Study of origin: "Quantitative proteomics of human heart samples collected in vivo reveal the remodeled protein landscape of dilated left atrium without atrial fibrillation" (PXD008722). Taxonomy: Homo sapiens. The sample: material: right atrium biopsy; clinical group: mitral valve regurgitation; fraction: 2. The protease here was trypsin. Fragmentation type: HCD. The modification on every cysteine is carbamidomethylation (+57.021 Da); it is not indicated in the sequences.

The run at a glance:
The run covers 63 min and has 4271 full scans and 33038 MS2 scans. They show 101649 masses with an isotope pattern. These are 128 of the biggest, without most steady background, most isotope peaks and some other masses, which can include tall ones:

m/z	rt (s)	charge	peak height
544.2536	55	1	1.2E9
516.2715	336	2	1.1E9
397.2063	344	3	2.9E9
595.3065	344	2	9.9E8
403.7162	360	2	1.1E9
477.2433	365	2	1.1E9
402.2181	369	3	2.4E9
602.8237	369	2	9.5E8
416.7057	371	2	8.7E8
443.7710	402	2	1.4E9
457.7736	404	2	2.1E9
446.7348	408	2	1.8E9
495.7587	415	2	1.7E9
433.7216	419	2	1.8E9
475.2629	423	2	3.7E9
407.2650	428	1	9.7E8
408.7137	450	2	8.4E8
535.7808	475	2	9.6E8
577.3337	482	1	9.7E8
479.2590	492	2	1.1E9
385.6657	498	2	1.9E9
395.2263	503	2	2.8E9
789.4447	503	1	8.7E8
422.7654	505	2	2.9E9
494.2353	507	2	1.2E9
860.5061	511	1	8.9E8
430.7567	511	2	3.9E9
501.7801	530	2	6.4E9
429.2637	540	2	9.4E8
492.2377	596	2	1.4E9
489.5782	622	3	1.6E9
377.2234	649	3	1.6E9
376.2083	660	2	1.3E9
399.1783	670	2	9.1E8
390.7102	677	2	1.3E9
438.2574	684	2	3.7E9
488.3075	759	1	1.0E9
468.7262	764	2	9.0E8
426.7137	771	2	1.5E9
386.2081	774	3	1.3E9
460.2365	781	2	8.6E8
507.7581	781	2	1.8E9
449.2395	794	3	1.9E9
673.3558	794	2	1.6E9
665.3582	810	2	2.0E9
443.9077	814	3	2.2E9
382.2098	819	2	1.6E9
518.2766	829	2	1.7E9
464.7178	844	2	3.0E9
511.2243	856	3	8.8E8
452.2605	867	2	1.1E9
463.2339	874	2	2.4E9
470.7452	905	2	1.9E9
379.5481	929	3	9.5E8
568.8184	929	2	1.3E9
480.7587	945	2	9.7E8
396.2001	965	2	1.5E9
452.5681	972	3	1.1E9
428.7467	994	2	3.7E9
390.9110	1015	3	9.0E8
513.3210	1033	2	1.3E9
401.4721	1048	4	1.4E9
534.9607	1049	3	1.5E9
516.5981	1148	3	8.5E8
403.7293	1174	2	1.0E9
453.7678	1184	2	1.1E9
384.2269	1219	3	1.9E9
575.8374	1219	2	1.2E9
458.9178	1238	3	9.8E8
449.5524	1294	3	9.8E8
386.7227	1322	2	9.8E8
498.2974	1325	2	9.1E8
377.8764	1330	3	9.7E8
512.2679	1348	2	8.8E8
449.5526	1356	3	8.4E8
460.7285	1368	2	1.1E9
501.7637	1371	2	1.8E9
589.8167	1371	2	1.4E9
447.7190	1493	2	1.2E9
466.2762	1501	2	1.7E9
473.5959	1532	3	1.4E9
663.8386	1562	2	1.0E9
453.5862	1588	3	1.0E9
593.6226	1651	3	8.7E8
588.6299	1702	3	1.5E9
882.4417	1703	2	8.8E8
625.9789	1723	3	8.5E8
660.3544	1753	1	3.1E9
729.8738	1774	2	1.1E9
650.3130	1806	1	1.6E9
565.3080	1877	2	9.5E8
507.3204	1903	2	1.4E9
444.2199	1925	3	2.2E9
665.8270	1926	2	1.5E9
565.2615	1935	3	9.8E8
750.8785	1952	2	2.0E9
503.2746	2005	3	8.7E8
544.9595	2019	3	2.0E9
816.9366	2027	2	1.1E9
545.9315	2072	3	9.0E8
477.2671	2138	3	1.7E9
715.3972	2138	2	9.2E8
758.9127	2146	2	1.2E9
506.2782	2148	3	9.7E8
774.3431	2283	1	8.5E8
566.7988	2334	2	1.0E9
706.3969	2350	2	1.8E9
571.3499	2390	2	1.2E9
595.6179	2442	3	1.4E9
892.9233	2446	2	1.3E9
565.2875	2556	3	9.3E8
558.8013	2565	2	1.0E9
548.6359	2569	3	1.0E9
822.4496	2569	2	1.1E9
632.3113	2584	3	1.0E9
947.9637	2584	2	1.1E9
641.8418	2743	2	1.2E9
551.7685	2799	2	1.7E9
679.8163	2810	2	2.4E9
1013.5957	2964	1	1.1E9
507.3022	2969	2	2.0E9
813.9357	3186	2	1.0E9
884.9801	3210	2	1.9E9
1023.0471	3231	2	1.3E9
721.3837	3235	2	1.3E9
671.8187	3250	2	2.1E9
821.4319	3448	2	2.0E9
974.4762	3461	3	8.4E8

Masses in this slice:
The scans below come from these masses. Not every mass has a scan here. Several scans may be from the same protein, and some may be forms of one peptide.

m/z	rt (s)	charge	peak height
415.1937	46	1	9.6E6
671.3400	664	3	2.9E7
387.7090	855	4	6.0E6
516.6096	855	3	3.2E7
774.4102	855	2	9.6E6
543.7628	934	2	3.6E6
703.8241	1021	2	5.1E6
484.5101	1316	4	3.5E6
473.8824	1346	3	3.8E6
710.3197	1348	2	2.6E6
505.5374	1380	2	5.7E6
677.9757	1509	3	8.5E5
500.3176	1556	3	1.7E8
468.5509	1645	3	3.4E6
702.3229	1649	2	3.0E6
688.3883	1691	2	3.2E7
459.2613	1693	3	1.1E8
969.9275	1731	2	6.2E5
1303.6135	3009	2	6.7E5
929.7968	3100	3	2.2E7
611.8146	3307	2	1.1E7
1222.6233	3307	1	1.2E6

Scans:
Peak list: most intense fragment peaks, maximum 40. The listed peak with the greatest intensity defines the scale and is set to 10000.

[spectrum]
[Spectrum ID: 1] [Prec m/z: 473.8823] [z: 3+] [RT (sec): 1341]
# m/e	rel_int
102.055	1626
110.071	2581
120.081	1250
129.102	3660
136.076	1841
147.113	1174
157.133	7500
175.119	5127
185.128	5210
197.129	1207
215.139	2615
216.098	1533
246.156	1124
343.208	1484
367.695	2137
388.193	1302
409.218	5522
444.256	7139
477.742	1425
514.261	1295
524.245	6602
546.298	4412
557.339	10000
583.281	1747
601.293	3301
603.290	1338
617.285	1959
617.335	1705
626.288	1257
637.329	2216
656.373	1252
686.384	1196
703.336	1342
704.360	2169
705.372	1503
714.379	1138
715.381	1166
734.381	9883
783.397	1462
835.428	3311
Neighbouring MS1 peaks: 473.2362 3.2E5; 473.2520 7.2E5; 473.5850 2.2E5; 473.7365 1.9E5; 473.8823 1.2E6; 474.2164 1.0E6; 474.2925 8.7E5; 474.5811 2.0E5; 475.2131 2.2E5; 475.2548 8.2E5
Peak annotations: y1 +R (175.119), y2 +A (246.156), y3 +Y (409.218), y4 +D (524.245), y5 +L (637.329), y6 +P (734.381), y6^2+ (367.695), y7 +T (835.428), y8-18^2+ (477.742), a2 (216.098), immonium E (102.055), immonium H (110.071), immonium Y (136.076)
Putative IDs:
* NEM(+15.99)GHTPLDYAR	0.99
Source protein: Mitochondrial disaggregase (CLPB, Q9H078)

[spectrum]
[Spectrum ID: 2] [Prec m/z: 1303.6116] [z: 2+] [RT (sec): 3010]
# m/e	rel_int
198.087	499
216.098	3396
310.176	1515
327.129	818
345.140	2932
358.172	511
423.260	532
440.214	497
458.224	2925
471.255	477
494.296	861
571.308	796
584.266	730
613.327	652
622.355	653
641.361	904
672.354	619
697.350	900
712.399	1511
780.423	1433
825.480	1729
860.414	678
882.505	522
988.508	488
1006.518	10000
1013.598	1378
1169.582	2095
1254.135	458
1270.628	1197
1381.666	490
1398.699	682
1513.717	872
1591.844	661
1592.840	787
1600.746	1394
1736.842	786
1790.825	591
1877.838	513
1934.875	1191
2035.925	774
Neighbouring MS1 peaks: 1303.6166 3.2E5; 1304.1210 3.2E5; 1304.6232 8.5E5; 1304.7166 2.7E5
Peak annotations: none
Putative IDs: no peptide assigned

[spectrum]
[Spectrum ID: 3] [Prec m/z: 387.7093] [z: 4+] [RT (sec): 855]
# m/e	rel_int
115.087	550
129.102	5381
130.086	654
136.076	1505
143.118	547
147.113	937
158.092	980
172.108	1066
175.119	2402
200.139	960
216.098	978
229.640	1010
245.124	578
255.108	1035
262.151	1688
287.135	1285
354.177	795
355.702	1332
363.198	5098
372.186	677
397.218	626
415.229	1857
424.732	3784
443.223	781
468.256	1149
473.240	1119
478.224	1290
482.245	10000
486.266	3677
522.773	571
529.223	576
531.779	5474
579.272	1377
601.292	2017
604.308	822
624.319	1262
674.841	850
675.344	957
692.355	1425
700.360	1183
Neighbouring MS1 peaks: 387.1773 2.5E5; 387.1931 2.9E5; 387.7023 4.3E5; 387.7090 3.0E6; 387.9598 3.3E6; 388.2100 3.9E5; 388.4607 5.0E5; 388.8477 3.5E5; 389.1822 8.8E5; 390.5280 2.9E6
Peak annotations: y1 +R (175.119), y2 +S (262.151), y3 +T (363.198), y4 +D (478.224), y5 +T (579.272), y6 +L (692.355), y7^2+ +R (424.732), y8^2+ +D (482.245), y9^2+ +V (531.779), y12^2+ +GGA (624.319), y13^2+ +T (674.841), b2 +AK (200.139), b5 +TGG (415.229), b6 +A (486.266), b8 +VD (700.360), y1-17 (158.092), y2-17 (245.124), y8-18^2+ (473.240), y9-18^2+ (522.773), b5-18 (397.218), b6-18 (468.256), internal-TGG (216.098), internal-TGGA (287.135), y13^2+ isotope (675.344)
Putative IDs:
* AKTGGAVDRLTDTSR	0.98
Source protein: Tubulin polymerization-promoting protein family member 3 (TPPP3, Q9BW30)

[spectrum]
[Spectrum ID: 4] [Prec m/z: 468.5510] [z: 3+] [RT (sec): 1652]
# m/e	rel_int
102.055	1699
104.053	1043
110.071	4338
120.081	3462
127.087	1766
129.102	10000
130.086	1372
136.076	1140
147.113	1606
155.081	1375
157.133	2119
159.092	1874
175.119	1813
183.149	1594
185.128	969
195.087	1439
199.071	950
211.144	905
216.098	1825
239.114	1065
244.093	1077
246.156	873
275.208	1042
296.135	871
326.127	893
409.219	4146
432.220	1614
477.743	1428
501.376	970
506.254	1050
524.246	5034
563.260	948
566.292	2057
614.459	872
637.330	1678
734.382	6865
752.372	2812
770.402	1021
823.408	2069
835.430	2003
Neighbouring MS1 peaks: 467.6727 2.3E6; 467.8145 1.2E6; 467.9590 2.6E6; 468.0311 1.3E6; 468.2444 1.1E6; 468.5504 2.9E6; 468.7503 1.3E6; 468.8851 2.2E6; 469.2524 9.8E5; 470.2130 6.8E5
Against scan 1, this peptide measures about 15.99 Da lighter. Recurring here: that scan's y1, y2, y3, y4, y5, y6 and y7.
Peak annotations: y1 +R (175.119), y2 +A (246.156), y3 +Y (409.219), y4 +D (524.246), y5 +L (637.330), y6 +P (734.382), y7 +T (835.430), b2 +NE (244.093), y8-18^2+ (477.743), y9-18^2+ (506.254), a2 (216.098), internal-PL-28 (183.149), internal-GH (195.087), internal-PL (211.144), internal-HT (239.114), internal-GHT (296.135), internal-MGH (326.127), immonium E (102.055), immonium M (104.053), immonium H (110.071), immonium Y (136.076)
Putative IDs:
* NEMGHTPLDYAR	0.99
Source protein: Mitochondrial disaggregase (CLPB, Q9H078)

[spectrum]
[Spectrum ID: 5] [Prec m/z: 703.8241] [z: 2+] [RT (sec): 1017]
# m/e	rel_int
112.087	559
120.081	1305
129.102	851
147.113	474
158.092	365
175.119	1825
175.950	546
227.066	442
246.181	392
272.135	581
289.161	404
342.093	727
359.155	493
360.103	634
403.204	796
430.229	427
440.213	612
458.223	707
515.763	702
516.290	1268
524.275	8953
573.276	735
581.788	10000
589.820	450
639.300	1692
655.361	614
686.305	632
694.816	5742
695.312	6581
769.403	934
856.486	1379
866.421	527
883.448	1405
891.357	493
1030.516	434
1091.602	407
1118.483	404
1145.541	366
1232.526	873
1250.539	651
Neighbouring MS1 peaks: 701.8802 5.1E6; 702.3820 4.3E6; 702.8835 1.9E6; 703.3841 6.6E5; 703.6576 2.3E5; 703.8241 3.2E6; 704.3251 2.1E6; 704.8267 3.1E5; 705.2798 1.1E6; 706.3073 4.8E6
Peak annotations: y1 +R (175.119), y2 +N (289.161), y3 +N (403.204), y4 +L (516.290), y8^2+ (524.275), y9^2+ +D (581.788), y10^2+ +D (639.300), b3 +EDD (360.103), b7 (891.357), b9 +LN (1118.483), b10 +N (1232.526), y1-17 (158.092), y2-17 (272.135), y5-17 (655.361), y6-17 (769.403), y7-17 (883.448), y8-17 (1030.516), y8-17^2+ (515.763), y9-17 (1145.541), y9-17^2+ (573.276), b2-18 (227.066), b3-18 (342.093), precursor-18^2+ (694.816), precursor-17^2+ (695.312), immonium R-17 (112.087), immonium F (120.081)
Putative IDs:
* EDDFNNRLNNR	0.99
Source protein: Mitochondrial disaggregase (CLPB, Q9H078)

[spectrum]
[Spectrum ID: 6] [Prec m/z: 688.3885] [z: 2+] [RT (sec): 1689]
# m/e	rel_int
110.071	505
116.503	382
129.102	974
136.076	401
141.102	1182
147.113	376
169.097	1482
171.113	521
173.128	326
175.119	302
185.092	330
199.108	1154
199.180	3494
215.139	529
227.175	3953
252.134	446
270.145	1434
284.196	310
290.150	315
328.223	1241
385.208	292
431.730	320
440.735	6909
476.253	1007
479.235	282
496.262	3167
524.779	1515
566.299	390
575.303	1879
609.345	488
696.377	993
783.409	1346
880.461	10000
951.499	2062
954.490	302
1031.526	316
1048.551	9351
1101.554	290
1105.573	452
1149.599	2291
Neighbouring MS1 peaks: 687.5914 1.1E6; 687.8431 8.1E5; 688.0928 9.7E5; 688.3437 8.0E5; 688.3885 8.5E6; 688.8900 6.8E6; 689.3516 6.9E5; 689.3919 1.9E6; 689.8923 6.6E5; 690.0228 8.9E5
Peak annotations: y1 +R (175.119), y4 +PHS (496.262), y5 +L (609.345), y6 +S (696.377), y7 +S (783.409), y8 +P (880.461), y8^2+ (440.735), y9 +A (951.499), y9^2+ (476.253), y10 +P (1048.551), y10^2+ (524.779), y11 +T (1149.599), y11^2+ (575.303), b2 +LI (227.175), b3 +T (328.223), y4-17 (479.235), y8-18^2+ (431.730), y10-17 (1031.526), y11-18^2+ (566.299), a2 (199.180), internal-PA-28 (141.102), internal-PA (169.097), internal-TP-28 (171.113), internal-PS (185.092), internal-TP (199.108), internal-IT (215.139), internal-TPA-18 (252.134), internal-TPA (270.145), internal-PSSL (385.208), immonium H (110.071)
Putative IDs:
* LITPAPSSLPHSR	0.99
Source protein: Sorbin and SH3 domain-containing protein 1 (SORBS1, Q9BX66)

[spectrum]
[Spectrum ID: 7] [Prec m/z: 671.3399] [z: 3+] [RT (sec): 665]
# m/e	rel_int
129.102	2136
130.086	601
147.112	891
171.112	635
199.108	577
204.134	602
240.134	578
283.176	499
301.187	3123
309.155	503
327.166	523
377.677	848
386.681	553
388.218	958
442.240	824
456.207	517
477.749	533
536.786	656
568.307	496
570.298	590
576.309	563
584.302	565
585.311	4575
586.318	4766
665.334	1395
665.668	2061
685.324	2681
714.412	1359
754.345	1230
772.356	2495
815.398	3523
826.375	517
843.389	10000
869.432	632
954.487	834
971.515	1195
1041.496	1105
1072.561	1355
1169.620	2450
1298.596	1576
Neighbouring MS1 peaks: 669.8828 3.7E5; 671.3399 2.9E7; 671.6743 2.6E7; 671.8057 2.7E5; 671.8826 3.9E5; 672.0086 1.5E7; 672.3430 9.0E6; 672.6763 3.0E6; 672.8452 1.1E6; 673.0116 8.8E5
Peak annotations: y1 +K (147.112), y2 +G (204.134), y3 +P (301.187), y4 +S (388.218), y6 +PT (586.318), y7 +K (714.412), y9 +QE (971.515), y10 +T (1072.561), y10^2+ (536.786), y11 +P (1169.620), y11^2+ (585.311), b4 (442.240), b5 +Q (570.298), b6 +D (685.324), b7 +S (772.356), b7^2+ (386.681), b8 +A (843.389), b10 +PT (1041.496), b12 +QE (1298.596), y1-18 (129.102), y1-17 (130.086), y3-18 (283.176), y6-18 (568.307), y9-17 (954.487), y9-17^2+ (477.749), y11-18^2+ (576.309), b7-18 (754.345), b7-18^2+ (377.677), b8-17 (826.375), a8 (815.398), precursor-18^3+ (665.334), precursor-17^3+ (665.668), internal-PT-28 (171.112), internal-PT (199.108), internal-PTQ-18 (309.155), internal-PTQ (327.166), internal-PTQE (456.207), internal-PTQEK (584.302)
Putative IDs:
* RVGEQDSAPTQEKPTSPGK	0.99
Source protein: Sorbin and SH3 domain-containing protein 1 (SORBS1, Q9BX66)

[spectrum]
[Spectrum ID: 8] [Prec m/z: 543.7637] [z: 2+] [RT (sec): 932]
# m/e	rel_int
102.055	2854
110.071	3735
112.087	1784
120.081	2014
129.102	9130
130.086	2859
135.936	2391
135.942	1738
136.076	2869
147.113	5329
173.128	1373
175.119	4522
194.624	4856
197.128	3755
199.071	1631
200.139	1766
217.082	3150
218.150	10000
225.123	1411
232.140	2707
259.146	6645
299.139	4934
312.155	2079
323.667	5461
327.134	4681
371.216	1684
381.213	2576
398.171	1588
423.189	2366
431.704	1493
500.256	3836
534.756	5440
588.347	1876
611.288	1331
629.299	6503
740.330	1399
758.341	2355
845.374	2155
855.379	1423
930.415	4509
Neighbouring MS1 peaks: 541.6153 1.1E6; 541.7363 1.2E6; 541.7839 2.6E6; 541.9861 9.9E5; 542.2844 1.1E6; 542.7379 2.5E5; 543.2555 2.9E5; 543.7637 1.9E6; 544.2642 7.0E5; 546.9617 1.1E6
Peak annotations: y1 +R (175.119), y2 +G (232.140), y4^2+ +ER (259.146), y5^2+ +E (323.667), y7^2+ +SE (431.704), b2 +(-17.03)-QL (225.123), b3 +S (312.155), b7 (855.379), y3-17 (371.216), y4-17 (500.256), y5-17 (629.299), y6-17 (758.341), y7-17 (845.374), b4-18 (423.189), a2 (197.128), precursor-18^2+ (534.756), internal-SE-18 (199.071), internal-SE (217.082), immonium E (102.055), immonium R-17 (112.087)
Putative IDs:
* (-17.03)-QLSEEERGR	0.99
Source protein: ER membrane protein complex subunit 10 (EMC10, Q5UCC4)

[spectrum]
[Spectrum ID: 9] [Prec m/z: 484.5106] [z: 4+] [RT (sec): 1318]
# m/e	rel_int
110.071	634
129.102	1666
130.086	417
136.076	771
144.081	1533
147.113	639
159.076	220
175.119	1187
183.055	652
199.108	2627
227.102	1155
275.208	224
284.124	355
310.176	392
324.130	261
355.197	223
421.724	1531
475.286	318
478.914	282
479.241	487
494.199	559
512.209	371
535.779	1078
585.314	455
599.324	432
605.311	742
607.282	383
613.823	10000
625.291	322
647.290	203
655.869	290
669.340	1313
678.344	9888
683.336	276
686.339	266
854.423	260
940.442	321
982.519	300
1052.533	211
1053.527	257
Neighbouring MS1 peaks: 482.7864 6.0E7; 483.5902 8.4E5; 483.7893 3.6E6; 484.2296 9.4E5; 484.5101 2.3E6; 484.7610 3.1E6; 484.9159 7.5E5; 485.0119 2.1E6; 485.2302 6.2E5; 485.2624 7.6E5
Peak annotations: y1 +K (147.113), y2 +Y (310.176), y7 (854.423), y8 +K (982.519), y10^2+ +SK (599.324), y11^2+ +L (655.869), b3 +DAH (324.130), b5 +ST (512.209), b6 +L (625.291), y1-18 (129.102), y1-17 (130.086), b5-18 (494.199), b6-18 (607.282), a2 (159.076), immonium H (110.071), immonium Y (136.076)
Putative IDs:
* DAHSTLLSKKETSNLYK	0.99
Source protein: Protein NipSnap homolog 1 (NIPSNAP1, Q9BPW8)

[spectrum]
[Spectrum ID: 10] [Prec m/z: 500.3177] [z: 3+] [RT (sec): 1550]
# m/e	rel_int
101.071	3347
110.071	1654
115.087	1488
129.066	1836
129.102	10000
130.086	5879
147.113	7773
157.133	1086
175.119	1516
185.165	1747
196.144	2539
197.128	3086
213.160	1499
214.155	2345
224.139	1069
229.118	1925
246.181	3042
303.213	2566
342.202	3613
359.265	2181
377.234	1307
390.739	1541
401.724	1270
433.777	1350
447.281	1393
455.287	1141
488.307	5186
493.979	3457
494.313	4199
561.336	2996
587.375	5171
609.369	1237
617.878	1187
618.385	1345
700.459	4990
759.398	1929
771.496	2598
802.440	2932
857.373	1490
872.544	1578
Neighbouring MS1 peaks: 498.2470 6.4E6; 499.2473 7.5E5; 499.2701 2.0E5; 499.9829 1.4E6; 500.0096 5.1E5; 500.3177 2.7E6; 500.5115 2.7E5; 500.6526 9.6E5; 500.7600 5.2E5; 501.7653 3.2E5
Peak annotations: none
Putative IDs: unassigned

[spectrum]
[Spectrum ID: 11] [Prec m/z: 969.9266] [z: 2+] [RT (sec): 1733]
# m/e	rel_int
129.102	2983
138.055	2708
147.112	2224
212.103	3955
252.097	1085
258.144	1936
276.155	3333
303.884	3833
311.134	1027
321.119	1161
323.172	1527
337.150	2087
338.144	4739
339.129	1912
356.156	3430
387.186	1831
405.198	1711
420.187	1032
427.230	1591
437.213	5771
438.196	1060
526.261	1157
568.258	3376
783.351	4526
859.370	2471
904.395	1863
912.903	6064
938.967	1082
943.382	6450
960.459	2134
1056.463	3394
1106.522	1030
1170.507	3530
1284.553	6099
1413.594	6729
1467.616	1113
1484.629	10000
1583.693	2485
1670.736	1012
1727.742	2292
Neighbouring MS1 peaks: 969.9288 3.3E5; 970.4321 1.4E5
Peak annotations: y1 +K (147.112), y2 +E (276.155), y3 +E (405.198), y4 +Y (568.258), y6 +SQ (783.351), y7 +C (943.382), y8 +L (1056.463), y9 +N (1170.507), y10 +N (1284.553), y11 +E (1413.594), y12 +A (1484.629), y13 +V (1583.693), y14 +S (1670.736), y15 +G (1727.742), y16^2+ +P (912.903), b2 +NP (212.103), b4 +GS (356.156), b6 +VA (526.261), y1-18 (129.102), y2-18 (258.144), y3-18 (387.186), y16-17^2+ (904.395), b3-17 (252.097), b4-18 (338.144), b4-17 (339.129), b5-18 (437.213), b5-17 (438.196)
Putative IDs:
* NPGSVAENNLCSQYEEK	0.99
Source protein: Interferon-induced GTP-binding protein Mx1 (MX1, P20591)

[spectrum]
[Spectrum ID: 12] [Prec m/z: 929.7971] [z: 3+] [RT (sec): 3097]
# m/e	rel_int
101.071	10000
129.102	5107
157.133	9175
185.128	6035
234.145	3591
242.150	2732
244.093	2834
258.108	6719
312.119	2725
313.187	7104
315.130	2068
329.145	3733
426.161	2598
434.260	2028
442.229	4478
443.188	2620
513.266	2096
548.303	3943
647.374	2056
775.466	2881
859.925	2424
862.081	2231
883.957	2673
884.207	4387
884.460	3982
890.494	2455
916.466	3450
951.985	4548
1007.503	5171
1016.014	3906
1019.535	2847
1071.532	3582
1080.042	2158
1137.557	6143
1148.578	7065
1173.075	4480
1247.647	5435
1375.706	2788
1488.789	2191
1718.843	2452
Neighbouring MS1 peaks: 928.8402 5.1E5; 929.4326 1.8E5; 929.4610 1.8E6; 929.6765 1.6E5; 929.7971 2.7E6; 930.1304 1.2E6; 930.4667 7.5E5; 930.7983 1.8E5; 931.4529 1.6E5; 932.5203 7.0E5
Peak annotations: y9 (1148.578), y10 +V (1247.647), y11 +Q (1375.706), y12 +I (1488.789), y1-18 (129.102), immonium Q (101.071)
Putative IDs:
* KDVCTELDAHKIQVQDLM(+15.99)QQLEK selected as M+2	0.50
* KDVCTELDAHKIQ(+0.98)VQDLM(+15.99)QQLEK selected as M+1	0.10
The 1 Da shift has two readings: isotope or deamidation.
Source protein: Golgin subfamily A member 4 (GOLGA4, Q13439), if the peptide is right

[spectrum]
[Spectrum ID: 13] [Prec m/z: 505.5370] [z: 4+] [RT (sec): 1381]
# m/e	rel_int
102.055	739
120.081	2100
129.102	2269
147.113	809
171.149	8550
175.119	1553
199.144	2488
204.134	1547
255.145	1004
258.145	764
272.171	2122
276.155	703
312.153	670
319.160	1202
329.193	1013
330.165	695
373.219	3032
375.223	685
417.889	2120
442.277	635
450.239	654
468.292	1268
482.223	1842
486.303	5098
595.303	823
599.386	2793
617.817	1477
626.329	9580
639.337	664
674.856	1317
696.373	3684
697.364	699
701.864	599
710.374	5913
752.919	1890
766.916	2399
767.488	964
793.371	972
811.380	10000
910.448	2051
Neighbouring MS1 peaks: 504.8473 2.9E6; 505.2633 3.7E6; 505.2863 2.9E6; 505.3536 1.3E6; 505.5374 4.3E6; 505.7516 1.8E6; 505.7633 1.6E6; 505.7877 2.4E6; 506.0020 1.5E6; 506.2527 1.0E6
Peak annotations: y1 +R (175.119), y2 +P (272.171), y3 +T (373.219), y4 +L (486.303), y5 +L (599.386), b11^2+ (626.329), b11^3+ (417.889), b12^2+ +P (674.856), b12^3+ (450.239), b13^2+ +A (710.374), b14^2+ +L (766.916), y2-17 (255.145), y4-18 (468.292), b11-17^2+ (617.817), b13-17^2+ (701.864)
Putative IDs:
* NKDAVRRPQADPALLTPR selected as M+1	0.90
Source protein: Translation initiation factor IF-2, mitochondrial (MTIF2, P46199)

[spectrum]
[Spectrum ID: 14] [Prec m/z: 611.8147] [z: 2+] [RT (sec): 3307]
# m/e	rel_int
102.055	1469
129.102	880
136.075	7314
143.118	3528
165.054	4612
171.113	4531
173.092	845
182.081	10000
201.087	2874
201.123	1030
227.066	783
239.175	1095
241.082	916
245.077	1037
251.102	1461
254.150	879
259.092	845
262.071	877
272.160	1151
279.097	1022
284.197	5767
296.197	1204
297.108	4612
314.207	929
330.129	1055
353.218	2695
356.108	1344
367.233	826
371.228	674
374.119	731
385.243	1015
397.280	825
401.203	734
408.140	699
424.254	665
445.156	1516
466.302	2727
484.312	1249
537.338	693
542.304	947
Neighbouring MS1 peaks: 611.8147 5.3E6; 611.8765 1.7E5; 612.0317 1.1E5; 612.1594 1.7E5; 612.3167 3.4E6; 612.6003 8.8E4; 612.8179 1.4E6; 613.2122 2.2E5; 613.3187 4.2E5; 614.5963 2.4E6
Peak annotations: y1 +Y (182.081), y2 +D (297.108), b2 +AV (171.113), b3 +L (284.197), b4 +L (397.280), b5 +S (484.312), y2-18 (279.097), y3-18 (408.140), b5-18 (466.302), a2 (143.118), internal-AE-28 (173.092), internal-AE (201.087), internal-LS (201.123), internal-ED-18 (227.066), internal-EE-18 (241.082), internal-ED (245.077), internal-SLA-18 (254.150), internal-EE (259.092), internal-SLA (272.160), internal-LLS-18 (296.197), internal-LLS (314.207), internal-AEE (330.129), internal-EED-18 (356.108), internal-EED (374.119), internal-LSLA (385.243), internal-SLAE (401.203), internal-AEED (445.156), immonium E (102.055), immonium Y (136.075)
Putative IDs:
* AVLLSLAEEDY	0.99
Source protein: Phosphorylase b kinase gamma catalytic chain, skeletal muscle/heart isoform (PHKG1, Q16816)

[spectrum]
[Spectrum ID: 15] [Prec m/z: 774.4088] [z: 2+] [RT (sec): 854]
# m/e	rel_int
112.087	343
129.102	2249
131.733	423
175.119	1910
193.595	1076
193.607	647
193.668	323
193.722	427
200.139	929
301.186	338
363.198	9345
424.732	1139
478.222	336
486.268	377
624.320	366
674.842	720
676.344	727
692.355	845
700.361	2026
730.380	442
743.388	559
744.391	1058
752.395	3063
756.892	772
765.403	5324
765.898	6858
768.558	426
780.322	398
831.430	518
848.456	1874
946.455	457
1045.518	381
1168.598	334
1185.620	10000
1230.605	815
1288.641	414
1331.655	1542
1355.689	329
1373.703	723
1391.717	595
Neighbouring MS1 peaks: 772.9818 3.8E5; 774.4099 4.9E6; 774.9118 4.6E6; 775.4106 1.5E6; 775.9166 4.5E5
Same neutral mass as scan 3, at another charge and at about the same time. The peaks in common include scan 3's b8, y1, y3, y4, y6, y7^2+, y12^2+ and y13^2+.
Peak annotations: y1 +R (175.119), y3 +TS (363.198), y4 +D (478.222), y6 +LT (692.355), y7 +R (848.456), y7^2+ (424.732), y12^2+ (624.320), y13^2+ +T (674.842), b2 +AK (200.139), b3 +T (301.186), b6 +GGA (486.268), b8 +VD (700.361), b12 (1185.620), b14 +TS (1373.703), y7-17 (831.430), y8-17 (946.455), y9-17 (1045.518), y12-17 (1230.605), y13-17 (1331.655), y14-17^2+ (730.380), b12-17 (1168.598), b14-18 (1355.689), precursor-18^2+ (765.403), precursor-17^2+ (765.898), immonium R-17 (112.087)
Putative IDs:
* AKTGGAVDRLTDTSR	0.99
Source protein: Tubulin polymerization-promoting protein family member 3 (TPPP3, Q9BW30)

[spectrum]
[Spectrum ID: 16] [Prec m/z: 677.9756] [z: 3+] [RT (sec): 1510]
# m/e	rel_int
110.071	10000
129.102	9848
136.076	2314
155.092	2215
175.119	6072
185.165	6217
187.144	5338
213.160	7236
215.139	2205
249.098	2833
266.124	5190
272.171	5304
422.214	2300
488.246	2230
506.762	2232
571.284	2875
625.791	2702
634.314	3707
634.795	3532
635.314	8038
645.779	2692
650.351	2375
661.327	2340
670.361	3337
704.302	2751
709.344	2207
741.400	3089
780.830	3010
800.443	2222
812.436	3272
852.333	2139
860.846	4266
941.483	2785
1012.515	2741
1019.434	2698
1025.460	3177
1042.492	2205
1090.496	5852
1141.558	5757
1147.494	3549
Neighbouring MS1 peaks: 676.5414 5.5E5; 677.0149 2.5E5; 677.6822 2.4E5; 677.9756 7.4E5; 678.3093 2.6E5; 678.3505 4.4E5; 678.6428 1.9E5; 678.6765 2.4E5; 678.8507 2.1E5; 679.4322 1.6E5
Peak annotations: y1 +R (175.119), y2 +P (272.171), y4 +SE (488.246), y8 (1019.434), y10 +GA (1147.494), y16^2+ (780.830), y17^2+ +C (860.846), b2 +VL (213.160), y17-17^2+ (852.333), a2 (185.165), immonium H (110.071)
Putative IDs:
* VLVCGGNGGAGASCFHSEPR	0.90
Source protein: Mitochondrial ribosome-associated GTPase 2 (MTG2, Q9H4K7)

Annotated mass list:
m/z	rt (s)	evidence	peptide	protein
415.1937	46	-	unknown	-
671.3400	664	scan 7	RVGEQDSAPTQEKPTSPGK	SORBS1
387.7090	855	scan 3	AKTGGAVDRLTDTSR	TPPP3
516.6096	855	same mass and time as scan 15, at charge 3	AKTGGAVDRLTDTSR	TPPP3
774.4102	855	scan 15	AKTGGAVDRLTDTSR	TPPP3
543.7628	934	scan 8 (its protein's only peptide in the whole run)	(-17.03)-QLSEEERGR	EMC10 (rests on one peptide)
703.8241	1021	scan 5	EDDFNNRLNNR	CLPB
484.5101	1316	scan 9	DAHSTLLSKKETSNLYK	NIPSNAP1
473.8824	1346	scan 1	NEM(+15.99)GHTPLDYAR	CLPB
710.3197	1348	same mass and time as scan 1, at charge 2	NEM(+15.99)GHTPLDYAR	CLPB
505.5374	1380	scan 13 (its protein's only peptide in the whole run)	NKDAVRRPQADPALLTPR selected as M+1	MTIF2 (rests on one peptide)
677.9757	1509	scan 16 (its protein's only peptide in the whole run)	VLVCGGNGGAGASCFHSEPR	MTG2 (rests on one peptide)
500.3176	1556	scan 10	unknown	-
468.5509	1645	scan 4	NEMGHTPLDYAR	CLPB
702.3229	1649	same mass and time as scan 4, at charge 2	NEMGHTPLDYAR	CLPB
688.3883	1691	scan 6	LITPAPSSLPHSR	SORBS1
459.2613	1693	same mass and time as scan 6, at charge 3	LITPAPSSLPHSR	SORBS1
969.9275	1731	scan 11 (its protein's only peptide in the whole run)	NPGSVAENNLCSQYEEK	MX1 (rests on one peptide)
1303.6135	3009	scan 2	unknown	-
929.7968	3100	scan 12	KDVCTELDAHKIQVQDLM(+15.99)QQLEK selected as M+2 (uncertain)	GOLGA4, if the peptide is right
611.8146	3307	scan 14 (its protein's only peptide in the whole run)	AVLLSLAEEDY	PHKG1 (rests on one peptide)
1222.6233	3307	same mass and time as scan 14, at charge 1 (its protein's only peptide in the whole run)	AVLLSLAEEDY	PHKG1 (rests on one peptide)

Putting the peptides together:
- Scans 1, 4 and 5: 2 peptides of Mitochondrial disaggregase (CLPB, Q9H078). These scans cover residues 251-261 and 296-307 of its 707 residues.
- Scans 6 and 7: 2 peptides of Sorbin and SH3 domain-containing protein 1 (SORBS1, Q9BX66). These scans cover residues 335-353 and 962-974 of its 1292 residues.